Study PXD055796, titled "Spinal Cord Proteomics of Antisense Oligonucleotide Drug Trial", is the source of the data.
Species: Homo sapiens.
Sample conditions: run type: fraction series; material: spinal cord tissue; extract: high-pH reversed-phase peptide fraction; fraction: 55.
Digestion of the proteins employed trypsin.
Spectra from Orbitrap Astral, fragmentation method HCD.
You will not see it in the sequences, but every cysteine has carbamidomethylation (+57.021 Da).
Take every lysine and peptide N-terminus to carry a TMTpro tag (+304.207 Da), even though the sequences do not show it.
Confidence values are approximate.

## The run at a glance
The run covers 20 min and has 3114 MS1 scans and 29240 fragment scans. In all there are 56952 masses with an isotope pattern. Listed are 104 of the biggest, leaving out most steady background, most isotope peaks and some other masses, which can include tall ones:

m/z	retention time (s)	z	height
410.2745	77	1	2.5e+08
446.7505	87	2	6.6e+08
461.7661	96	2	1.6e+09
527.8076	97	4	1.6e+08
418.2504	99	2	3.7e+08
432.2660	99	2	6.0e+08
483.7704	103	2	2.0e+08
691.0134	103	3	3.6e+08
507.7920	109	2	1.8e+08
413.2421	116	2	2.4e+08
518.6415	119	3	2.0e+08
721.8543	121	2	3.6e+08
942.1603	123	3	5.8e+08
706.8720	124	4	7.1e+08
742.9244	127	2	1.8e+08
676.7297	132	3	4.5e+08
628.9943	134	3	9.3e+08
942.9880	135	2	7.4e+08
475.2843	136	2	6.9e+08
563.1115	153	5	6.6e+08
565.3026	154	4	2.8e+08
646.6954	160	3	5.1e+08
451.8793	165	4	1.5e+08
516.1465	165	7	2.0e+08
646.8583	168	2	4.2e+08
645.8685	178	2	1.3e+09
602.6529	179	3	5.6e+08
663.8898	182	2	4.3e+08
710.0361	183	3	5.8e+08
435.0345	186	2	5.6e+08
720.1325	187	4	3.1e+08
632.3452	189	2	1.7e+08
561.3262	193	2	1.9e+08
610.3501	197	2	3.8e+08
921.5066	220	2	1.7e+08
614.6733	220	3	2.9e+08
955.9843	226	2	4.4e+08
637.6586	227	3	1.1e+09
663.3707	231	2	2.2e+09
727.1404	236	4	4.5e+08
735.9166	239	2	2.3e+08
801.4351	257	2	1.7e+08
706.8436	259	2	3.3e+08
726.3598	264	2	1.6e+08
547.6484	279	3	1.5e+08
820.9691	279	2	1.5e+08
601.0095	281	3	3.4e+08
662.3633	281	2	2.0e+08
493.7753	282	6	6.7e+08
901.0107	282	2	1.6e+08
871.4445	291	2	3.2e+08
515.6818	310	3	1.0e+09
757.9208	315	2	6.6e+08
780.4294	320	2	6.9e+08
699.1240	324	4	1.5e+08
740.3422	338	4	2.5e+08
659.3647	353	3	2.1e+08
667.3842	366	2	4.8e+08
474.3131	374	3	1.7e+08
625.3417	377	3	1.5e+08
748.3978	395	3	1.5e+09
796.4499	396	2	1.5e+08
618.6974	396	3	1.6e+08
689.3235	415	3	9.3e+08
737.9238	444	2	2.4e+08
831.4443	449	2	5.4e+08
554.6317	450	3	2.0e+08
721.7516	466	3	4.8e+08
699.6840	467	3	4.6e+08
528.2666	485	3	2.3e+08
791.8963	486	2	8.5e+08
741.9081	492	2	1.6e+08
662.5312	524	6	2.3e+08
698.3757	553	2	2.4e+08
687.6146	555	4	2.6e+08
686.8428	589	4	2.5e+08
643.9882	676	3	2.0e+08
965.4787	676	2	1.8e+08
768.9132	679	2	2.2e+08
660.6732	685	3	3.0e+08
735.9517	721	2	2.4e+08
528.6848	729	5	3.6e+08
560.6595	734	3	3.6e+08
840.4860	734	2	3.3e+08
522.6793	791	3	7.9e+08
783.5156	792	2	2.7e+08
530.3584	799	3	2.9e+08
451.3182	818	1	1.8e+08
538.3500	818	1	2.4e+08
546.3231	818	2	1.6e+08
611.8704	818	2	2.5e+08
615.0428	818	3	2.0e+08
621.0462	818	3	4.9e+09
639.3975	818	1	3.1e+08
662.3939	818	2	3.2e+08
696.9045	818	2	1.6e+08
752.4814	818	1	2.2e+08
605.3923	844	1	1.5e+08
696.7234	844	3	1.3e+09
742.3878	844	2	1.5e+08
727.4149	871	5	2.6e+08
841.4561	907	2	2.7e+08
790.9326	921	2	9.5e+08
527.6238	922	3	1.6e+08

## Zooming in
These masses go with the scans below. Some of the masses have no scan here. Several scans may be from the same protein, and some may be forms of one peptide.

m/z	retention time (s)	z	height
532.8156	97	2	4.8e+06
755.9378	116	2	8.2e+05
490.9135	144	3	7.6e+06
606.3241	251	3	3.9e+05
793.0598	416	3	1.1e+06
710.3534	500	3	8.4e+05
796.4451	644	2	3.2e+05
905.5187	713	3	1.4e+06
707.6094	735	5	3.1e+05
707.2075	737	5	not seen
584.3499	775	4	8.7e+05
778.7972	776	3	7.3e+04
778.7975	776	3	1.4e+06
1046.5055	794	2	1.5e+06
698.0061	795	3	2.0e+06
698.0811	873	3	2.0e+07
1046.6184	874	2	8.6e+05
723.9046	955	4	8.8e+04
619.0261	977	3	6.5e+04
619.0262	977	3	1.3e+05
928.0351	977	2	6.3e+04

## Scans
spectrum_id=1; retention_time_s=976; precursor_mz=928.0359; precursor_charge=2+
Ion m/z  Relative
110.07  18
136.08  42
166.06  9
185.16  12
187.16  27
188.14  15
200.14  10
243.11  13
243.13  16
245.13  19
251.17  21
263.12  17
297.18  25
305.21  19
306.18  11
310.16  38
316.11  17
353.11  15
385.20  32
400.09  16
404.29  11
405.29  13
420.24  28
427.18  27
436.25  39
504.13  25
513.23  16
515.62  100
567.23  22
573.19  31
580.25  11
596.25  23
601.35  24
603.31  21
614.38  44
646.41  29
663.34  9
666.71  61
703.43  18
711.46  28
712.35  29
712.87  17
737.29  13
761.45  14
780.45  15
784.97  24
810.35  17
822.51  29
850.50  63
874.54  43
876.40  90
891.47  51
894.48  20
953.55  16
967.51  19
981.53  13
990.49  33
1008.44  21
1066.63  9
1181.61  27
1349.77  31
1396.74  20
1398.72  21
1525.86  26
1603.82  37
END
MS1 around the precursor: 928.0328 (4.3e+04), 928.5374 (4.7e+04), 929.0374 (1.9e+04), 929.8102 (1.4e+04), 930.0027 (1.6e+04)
Proposed peptide: DLLGFMLFYK [secure]
Annotation: imm(Y) 136.08; intact tag 305.21; b1 420.24; y2 614.38; b3 646.41; b4 703.43; y3 761.45; b5 850.50; y4 874.54; a6 953.55; b6 981.53

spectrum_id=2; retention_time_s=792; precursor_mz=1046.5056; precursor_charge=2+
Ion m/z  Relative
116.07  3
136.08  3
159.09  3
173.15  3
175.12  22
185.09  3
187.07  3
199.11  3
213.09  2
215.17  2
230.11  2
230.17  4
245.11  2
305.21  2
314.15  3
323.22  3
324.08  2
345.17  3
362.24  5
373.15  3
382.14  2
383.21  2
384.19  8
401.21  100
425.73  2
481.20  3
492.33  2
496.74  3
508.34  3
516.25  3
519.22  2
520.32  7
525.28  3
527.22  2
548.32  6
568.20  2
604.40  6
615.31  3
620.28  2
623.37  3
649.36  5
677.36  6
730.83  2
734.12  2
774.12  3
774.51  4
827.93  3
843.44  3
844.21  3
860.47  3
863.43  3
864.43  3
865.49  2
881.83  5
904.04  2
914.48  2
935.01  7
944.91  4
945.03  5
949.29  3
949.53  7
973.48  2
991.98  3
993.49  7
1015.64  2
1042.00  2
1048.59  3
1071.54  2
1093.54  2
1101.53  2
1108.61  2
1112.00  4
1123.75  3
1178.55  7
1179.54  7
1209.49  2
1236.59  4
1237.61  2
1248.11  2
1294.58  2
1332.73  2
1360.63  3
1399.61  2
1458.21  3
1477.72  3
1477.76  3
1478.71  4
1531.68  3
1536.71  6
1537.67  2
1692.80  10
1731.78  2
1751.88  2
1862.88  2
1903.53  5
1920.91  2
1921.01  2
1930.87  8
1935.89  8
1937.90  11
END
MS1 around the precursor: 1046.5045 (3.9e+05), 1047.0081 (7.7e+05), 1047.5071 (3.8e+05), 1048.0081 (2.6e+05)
Proposed peptide: GWEWEGEWIVDPER [secure]
Annotation: imm(W) 159.09; y1 175.12; DP-CO internal 185.09; EG internal 187.07; DP internal 213.09; intact tag 305.21; b1 362.24; WEG internal 373.15; y3-H2O 383.21; y3-NH3 384.19; y3 401.21; y4 516.25; a2 520.32; b2 548.32; y5 615.31; a3 649.36; b3 677.36; b4 863.43; b4 M+1 864.43; y7 914.48; b7 1178.55; b7 M+1 1179.54; b9 1477.72; b9 M+1 1478.71

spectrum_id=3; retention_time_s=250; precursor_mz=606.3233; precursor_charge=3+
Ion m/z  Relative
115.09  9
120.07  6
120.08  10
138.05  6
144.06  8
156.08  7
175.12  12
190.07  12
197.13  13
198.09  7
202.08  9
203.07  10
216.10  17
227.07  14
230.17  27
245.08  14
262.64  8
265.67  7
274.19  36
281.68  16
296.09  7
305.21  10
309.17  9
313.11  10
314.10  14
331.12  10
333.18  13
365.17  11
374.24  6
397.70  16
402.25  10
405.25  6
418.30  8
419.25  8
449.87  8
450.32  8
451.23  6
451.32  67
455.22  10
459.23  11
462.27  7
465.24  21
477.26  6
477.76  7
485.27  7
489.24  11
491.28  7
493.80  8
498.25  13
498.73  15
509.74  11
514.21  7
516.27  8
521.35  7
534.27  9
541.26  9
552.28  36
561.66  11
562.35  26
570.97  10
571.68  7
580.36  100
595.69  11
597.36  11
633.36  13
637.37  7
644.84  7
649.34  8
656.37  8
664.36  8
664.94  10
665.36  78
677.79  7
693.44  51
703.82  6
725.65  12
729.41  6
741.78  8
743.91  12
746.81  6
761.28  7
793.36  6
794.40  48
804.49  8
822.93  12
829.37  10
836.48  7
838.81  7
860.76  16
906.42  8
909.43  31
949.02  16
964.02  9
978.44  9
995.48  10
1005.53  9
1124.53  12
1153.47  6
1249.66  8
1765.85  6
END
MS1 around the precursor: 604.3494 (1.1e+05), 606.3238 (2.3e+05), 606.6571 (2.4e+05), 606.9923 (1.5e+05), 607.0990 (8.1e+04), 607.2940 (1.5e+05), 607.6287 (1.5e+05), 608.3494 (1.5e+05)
Proposed peptide: CSLEDSQIEK [secure]
Annotation: y2-H2O^2+ 281.68; intact tag 305.21; DSQ-H2O internal 313.11; DSQ internal 331.12; y4-H2O^2+ 402.25; y1 451.32; b1 465.24; b2-H2O 534.27; b2 552.28; y2-H2O 562.35; y2 580.36; a3 637.37; b3 665.36; y3 693.44; b4 794.40; y4-NH3 804.49; b5 909.43; b6-H2O 978.44; b7 1124.53

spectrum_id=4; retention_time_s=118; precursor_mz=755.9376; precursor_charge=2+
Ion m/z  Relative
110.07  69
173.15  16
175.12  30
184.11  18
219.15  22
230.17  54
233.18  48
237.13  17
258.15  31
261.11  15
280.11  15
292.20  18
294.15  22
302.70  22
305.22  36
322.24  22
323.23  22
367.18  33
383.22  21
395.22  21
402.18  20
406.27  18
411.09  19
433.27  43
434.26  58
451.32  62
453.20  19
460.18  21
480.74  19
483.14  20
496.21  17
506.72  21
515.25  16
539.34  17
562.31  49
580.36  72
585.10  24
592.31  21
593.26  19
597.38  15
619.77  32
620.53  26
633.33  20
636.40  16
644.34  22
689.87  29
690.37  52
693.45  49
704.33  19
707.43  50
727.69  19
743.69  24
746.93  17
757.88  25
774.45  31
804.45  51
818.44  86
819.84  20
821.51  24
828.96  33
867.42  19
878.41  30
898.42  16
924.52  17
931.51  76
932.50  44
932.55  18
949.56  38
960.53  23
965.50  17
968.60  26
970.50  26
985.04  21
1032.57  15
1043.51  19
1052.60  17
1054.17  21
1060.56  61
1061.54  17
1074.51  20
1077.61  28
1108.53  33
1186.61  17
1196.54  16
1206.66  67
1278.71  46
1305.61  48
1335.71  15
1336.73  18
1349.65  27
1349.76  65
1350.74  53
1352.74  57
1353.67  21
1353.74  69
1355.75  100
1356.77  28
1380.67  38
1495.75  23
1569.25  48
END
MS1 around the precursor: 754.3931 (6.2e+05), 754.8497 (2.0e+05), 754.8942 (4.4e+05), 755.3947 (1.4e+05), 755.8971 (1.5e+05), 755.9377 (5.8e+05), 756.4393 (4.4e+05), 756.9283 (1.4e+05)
Proposed peptide: EQQQIEK [favoured] or EQQQLEK [outside chance]
These differ only by I and L, which have the same mass.
Annotation, taking the likeliest candidate: intact tag 305.22; a1 406.27; b1 434.26; y1 451.32; b2 562.31; y2 580.36; b3 690.37; y3 693.45; parent-H2O^2+ 746.93; b4 818.44; y4 821.51; b5 931.51; y5-NH3 932.55; y5 949.56; a6 1032.57; b6-NH3 1043.51; b6 1060.56; y6 1077.61

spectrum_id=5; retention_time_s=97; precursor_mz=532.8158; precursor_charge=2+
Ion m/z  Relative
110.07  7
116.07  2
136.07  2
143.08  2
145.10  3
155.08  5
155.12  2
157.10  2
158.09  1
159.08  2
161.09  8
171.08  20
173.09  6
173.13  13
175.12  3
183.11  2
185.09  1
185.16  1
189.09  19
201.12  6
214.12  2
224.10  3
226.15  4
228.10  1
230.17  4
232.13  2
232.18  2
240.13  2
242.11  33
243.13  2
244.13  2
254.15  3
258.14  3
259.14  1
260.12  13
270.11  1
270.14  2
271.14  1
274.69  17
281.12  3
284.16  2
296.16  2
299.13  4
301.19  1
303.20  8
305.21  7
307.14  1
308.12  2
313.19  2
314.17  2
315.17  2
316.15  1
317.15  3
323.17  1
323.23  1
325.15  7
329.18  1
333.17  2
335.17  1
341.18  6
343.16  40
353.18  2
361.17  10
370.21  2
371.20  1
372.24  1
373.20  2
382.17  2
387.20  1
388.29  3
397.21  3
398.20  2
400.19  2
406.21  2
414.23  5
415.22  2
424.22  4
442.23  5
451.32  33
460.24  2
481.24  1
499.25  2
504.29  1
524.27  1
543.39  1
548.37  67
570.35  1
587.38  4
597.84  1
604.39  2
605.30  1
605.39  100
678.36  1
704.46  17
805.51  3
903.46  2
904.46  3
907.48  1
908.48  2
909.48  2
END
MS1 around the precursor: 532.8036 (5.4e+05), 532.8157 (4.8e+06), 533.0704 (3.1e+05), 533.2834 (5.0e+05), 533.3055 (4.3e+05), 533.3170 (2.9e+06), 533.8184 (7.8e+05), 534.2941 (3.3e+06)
Proposed peptide: none found

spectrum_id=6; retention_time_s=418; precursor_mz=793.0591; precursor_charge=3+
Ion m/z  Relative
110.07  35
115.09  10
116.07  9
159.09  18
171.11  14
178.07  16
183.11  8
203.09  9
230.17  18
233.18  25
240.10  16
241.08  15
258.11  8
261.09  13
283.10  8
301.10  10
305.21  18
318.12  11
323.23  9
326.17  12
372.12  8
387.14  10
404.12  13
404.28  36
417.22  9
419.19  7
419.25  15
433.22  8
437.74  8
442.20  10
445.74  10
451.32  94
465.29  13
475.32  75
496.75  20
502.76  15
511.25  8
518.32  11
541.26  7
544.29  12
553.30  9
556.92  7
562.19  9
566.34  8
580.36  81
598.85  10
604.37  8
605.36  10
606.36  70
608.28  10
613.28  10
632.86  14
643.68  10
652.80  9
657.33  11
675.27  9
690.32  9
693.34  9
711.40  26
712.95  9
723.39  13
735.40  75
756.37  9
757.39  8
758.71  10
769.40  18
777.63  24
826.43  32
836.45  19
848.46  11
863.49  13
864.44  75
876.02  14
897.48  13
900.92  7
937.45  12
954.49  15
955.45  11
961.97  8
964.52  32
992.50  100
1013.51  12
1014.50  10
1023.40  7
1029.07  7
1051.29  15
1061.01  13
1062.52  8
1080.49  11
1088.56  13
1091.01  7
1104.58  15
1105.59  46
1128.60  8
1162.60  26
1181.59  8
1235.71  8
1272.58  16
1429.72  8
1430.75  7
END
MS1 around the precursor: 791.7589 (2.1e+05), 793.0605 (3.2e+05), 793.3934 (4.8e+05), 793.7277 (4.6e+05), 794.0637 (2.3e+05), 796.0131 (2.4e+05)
Proposed peptide: VAMEEQLGTCQDMEK [secure]
Annotation: LG internal 171.11; AM internal 203.09; EQ-H2O internal 240.10; EQ internal 258.11; ME internal 261.09; intact tag 305.21; CQD internal 404.12; b1 404.28; y1 451.32; b2 475.32; y2 580.36; b3 606.36; y7^2+ 608.28; y9^2+ 693.34; y3 711.40; b4 735.40; y4 826.43; a5 836.45; b5 864.44; y5-NH3 937.45; y5 954.49; b6 992.50; b7-NH3 1088.56; b7 1105.59; b8 1162.60; y8 1272.58

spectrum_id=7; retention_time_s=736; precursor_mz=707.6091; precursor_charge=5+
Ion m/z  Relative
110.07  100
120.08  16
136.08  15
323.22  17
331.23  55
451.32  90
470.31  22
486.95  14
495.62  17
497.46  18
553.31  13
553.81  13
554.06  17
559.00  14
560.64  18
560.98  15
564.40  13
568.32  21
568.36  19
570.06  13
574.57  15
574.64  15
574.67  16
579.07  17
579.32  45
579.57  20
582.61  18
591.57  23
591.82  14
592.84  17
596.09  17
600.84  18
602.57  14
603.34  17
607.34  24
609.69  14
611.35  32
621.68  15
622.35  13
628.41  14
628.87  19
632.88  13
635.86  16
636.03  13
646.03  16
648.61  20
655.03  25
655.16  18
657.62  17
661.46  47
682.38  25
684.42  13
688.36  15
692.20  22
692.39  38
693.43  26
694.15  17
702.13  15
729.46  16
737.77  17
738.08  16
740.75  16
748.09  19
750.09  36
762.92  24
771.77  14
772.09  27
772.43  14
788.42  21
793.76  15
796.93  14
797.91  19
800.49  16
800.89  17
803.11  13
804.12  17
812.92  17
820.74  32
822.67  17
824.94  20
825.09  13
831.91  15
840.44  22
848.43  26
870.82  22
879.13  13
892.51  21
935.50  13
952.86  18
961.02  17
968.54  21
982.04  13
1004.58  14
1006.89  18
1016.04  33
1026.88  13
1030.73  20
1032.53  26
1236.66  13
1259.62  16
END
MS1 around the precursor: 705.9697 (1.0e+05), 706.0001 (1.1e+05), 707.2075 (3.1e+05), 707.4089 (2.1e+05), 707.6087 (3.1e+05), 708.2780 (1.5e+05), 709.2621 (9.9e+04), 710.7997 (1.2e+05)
Proposed peptide: AMKPVETHSLQMLHTILSTGSPLK isolated at M+2 [favoured]
Annotation: imm(H) 110.07; y3^2+ 331.23; y1 451.32; b3^2+ 470.31; y2 564.40; b5^2+ 568.36; b6^2+ 632.88; y3 661.46; b13^3+ 692.39; b14^3+ 738.08; b15^3+ 771.77

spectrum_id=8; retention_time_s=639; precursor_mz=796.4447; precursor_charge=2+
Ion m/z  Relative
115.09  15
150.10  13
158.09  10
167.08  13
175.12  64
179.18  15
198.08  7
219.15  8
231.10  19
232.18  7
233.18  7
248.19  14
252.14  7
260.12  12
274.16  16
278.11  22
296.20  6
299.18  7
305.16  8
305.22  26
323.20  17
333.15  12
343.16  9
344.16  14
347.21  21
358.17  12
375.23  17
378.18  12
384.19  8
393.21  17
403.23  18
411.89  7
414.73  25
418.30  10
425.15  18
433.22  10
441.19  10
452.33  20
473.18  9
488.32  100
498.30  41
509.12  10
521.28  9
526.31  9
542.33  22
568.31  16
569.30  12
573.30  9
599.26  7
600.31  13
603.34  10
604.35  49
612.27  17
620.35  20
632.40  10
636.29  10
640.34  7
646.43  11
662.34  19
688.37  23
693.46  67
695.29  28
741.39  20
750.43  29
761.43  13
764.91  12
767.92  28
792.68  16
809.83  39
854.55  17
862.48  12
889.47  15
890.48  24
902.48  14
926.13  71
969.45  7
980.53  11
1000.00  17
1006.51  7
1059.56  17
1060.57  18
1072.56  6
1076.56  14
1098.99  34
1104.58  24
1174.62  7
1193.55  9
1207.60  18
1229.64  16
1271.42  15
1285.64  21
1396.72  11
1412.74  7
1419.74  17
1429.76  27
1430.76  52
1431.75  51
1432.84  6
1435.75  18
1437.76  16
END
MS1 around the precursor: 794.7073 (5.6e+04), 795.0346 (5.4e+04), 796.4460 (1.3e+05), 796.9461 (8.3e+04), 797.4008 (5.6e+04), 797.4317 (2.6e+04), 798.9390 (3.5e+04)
Proposed peptide: LDVEEVDLSLR [secure]
Annotation: y1-NH3 158.09; y1 175.12; y3 375.23; b1 418.30; y4 488.32; y9-H2O^2+ 521.28; y5 603.34; b3 632.40; b4 761.43; a5 862.48; b5 890.48; y9 1059.56; b7 1104.58

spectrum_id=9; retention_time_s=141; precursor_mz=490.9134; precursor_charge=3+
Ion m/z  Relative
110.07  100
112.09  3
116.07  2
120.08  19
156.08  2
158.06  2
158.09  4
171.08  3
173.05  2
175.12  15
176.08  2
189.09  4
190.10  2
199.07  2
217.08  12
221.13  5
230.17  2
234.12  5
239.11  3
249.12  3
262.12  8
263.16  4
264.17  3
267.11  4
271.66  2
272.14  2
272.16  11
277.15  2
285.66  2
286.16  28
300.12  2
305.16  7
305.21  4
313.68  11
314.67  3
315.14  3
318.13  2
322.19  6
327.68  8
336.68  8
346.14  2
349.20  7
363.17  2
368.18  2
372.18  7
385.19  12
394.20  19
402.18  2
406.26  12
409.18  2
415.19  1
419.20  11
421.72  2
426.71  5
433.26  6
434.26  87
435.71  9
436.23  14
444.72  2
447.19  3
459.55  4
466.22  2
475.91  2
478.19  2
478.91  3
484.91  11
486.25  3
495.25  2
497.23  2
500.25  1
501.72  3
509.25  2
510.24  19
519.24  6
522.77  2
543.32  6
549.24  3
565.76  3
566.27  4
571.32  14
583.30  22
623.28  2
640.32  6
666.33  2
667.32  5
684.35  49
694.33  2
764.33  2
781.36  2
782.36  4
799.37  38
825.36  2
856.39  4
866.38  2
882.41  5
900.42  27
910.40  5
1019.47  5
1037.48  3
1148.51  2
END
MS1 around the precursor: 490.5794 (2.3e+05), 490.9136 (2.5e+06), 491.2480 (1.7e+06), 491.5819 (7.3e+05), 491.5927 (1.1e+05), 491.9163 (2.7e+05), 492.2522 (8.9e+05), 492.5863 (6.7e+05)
Proposed peptide: EHTDTFNFR [secure]
Annotation: imm(H) 110.07; imm(R-NH3) 112.09; imm(F) 120.08; y1-NH3 158.09; y1 175.12; TD-CO internal 189.09; TD-H2O internal 199.07; TD internal 217.08; TF-CO internal 221.13; FN-CO internal 234.12; HT internal 239.11; TF internal 249.12; FN internal 262.12; b2-H2O^2+ 277.15; b2^2+ 286.16; TDT-H2O internal 300.12; y2-NH3 305.16; intact tag 305.21; TDT internal 318.13; y2 322.19; b3-H2O^2+ 327.68; b3^2+ 336.68; TFN internal 363.17; b4-H2O^2+ 385.19; b4^2+ 394.20; a1 406.26; FNF internal 409.18; y3-NH3 419.20; b1 434.26; b5-H2O^2+ 435.71; y3 436.23; b5^2+ 444.72; DTFN internal 478.19; parent-H2O^3+ 484.91; b6-H2O^2+ 509.25; y8-H2O^2+ 510.24; y8^2+ 519.24; a2 543.32; y4-NH3 566.27; b2 571.32; y4 583.30; y5-H2O 666.33; y5-NH3 667.32; y5 684.35; y6-H2O 781.36; y6 799.37; y7-H2O 882.41; y7 900.42; y8-H2O 1019.47; y8 1037.48

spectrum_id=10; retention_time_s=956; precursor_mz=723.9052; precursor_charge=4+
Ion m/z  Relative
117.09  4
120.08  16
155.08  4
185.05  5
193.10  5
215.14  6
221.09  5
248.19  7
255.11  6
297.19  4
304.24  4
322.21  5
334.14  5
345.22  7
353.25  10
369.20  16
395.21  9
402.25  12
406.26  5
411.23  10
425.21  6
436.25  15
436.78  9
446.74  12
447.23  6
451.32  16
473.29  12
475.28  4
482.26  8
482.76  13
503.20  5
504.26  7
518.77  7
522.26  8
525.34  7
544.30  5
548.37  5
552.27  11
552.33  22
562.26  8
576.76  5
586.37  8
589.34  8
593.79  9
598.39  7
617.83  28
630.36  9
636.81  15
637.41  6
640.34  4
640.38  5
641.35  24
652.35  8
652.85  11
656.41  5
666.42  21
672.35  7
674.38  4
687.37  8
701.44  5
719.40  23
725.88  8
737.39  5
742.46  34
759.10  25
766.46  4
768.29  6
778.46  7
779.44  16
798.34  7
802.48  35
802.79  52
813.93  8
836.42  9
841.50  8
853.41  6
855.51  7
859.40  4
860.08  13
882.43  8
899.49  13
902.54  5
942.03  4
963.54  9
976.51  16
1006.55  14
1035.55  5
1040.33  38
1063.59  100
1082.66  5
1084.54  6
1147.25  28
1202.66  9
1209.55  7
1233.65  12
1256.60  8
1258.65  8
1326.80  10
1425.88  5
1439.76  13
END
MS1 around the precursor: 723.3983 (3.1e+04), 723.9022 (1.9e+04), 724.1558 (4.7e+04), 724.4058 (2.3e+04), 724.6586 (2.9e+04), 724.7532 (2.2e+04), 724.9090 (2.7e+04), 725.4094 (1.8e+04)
Proposed peptide: TFIPGQGNNAYVFPGVALGVIAGGIR [probable]
Annotation: imm(F) 120.08; y3 345.22; y4 402.25; b1 406.26; y5 473.29; a2 525.34; y6 586.37; b3 666.42; parent-H2O^4+ 719.40; y8 742.46; b5-H2O 802.48; y12 1082.66; b9 1233.65; y14 1326.80; y15 1425.88

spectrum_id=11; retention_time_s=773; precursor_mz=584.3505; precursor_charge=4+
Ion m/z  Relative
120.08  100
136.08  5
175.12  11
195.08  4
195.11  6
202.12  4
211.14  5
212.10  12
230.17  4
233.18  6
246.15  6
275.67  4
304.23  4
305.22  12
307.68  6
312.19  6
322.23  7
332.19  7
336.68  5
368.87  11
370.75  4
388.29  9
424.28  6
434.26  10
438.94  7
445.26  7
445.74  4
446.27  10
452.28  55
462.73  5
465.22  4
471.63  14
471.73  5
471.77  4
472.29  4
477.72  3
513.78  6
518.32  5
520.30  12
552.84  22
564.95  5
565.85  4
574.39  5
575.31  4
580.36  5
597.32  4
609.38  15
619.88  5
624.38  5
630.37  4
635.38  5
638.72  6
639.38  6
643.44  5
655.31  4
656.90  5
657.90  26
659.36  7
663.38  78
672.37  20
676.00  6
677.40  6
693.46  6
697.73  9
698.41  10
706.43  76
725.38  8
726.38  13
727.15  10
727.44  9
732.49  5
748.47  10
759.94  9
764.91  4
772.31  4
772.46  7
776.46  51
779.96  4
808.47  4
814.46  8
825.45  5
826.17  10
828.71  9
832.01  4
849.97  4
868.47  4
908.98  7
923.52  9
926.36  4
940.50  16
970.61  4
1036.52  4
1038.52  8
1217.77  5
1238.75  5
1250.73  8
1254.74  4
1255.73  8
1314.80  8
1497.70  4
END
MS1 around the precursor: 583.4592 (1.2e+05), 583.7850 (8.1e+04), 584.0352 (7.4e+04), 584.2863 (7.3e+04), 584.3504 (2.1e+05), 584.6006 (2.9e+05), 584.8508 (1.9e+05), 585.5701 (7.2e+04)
Proposed peptide: FPNLFPPLKPETVAR [secure]
Annotation: imm(F) 120.08; y1 175.12; PP internal 195.11; PL internal 211.14; PN internal 212.10; y2 246.15; intact tag 305.22; y6^2+ 336.68; a1 424.28; y9^3+ 438.94; y4 446.27; b1 452.28; y7^2+ 552.84; y5 575.31; y8^2+ 609.38; a3 635.38; PLK internal 643.44; y9^2+ 657.90; b3 663.38; y6 672.37; y10^2+ 706.43; a4 748.47; b4 776.46; y11^2+ 779.96; b9^2+ 832.01; b5 923.52; y9 1314.80

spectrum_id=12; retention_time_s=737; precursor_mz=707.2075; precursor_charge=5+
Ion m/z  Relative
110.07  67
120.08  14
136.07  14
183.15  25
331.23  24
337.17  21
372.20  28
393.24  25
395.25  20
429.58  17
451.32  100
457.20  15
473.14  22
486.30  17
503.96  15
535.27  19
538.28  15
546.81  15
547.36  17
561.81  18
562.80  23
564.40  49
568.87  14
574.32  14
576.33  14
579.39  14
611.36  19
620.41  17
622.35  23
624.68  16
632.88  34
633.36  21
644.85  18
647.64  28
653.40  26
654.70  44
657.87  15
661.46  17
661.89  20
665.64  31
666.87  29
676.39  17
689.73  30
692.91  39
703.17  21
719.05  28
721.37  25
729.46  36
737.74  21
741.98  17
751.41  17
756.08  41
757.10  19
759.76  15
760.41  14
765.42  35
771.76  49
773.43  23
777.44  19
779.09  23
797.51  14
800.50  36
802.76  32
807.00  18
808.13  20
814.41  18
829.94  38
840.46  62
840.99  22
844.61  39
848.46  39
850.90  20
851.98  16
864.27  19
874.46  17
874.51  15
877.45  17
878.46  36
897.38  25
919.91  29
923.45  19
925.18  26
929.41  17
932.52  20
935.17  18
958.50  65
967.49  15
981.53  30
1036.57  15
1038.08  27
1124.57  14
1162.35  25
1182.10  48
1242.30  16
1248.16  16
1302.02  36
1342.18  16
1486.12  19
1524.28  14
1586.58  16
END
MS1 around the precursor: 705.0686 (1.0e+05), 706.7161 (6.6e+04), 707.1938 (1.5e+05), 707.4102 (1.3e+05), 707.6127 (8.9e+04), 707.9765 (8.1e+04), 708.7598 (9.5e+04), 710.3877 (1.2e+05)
Proposed peptide: AMKPVETHSLQMLHTILSTGSPLK [probable]
Annotation: imm(H) 110.07; y3^2+ 331.23; y1 451.32; y2 564.40; b6^2+ 632.88; b12^3+ 654.70; y3 661.46; b15^3+ 771.76; b10^2+ 851.98; b12^2+ 981.53; b13^2+ 1038.08

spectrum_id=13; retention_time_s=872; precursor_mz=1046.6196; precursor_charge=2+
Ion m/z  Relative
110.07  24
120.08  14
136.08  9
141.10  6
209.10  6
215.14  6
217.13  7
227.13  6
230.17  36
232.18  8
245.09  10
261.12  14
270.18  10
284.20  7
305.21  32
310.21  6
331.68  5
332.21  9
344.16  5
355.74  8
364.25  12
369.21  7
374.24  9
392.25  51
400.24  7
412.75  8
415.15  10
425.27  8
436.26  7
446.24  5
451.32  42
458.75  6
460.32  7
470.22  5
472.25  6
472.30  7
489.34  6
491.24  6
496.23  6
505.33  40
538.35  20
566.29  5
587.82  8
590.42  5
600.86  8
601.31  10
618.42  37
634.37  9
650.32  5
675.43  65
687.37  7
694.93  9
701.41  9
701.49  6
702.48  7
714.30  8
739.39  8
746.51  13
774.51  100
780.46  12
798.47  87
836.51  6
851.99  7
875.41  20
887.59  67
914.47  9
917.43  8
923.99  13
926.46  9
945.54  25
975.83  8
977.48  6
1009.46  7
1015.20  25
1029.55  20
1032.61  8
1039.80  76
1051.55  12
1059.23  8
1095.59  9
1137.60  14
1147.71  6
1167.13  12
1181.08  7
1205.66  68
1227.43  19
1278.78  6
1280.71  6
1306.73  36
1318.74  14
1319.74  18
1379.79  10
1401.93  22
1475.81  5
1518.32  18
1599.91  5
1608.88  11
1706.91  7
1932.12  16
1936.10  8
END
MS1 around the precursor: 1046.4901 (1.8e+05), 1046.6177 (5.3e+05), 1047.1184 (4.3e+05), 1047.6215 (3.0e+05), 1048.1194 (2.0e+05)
Proposed peptide: SIIGVIPYFPYSK [secure]
Annotation: imm(F) 120.08; imm(Y) 136.08; PY internal 261.12; IGV internal 270.18; IIG internal 284.20; VIP internal 310.21; a1 364.25; b1 392.25; y1 451.32; b2 505.33; y2 538.35; a3 590.42; b3 618.42; b4 675.43; y3 701.41; a5 746.51; b5 774.51; y4-H2O 780.46; y4 798.47; b6 887.59; y5 945.54; b8 1147.71; y7 1205.66; y8 1318.74; y8 M+1 1319.74

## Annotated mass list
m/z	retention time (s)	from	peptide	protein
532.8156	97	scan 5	unknown	-
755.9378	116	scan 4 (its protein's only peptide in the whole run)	EQQQIEK (I or L uncertain)	SMC1A (or a close relative) (rests on one peptide)
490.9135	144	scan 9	EHTDTFNFR	PTGFRN
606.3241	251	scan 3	CSLEDSQIEK	UQCRC1
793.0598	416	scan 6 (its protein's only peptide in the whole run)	VAMEEQLGTCQDMEK	APC (rests on one peptide)
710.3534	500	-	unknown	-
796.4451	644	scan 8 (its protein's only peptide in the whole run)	LDVEEVDLSLR	GEMIN4 (rests on one peptide)
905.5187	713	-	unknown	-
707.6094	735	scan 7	AMKPVETHSLQMLHTILSTGSPLK isolated at M+2 (uncertain)	AACS, if the peptide is right
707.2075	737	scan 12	AMKPVETHSLQMLHTILSTGSPLK	AACS
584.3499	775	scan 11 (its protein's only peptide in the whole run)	FPNLFPPLKPETVAR	DHRS3 (rests on one peptide)
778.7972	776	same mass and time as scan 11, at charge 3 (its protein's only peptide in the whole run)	FPNLFPPLKPETVAR	DHRS3 (rests on one peptide)
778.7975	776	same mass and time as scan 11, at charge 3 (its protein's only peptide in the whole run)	FPNLFPPLKPETVAR	DHRS3 (rests on one peptide)
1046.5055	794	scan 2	GWEWEGEWIVDPER	MYOF
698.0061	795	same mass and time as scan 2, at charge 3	GWEWEGEWIVDPER	MYOF
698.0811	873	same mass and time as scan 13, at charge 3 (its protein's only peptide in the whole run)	SIIGVIPYFPYSK	PRPSAP2 (rests on one peptide)
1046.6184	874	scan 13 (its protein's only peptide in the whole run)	SIIGVIPYFPYSK	PRPSAP2 (rests on one peptide)
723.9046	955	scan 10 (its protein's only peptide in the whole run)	TFIPGQGNNAYVFPGVALGVIAGGIR	ME3 (rests on one peptide)
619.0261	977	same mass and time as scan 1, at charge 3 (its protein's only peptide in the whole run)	DLLGFMLFYK	INSR (rests on one peptide)
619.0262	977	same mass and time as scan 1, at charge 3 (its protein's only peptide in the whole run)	DLLGFMLFYK	INSR (rests on one peptide)
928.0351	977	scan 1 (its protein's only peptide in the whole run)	DLLGFMLFYK	INSR (rests on one peptide)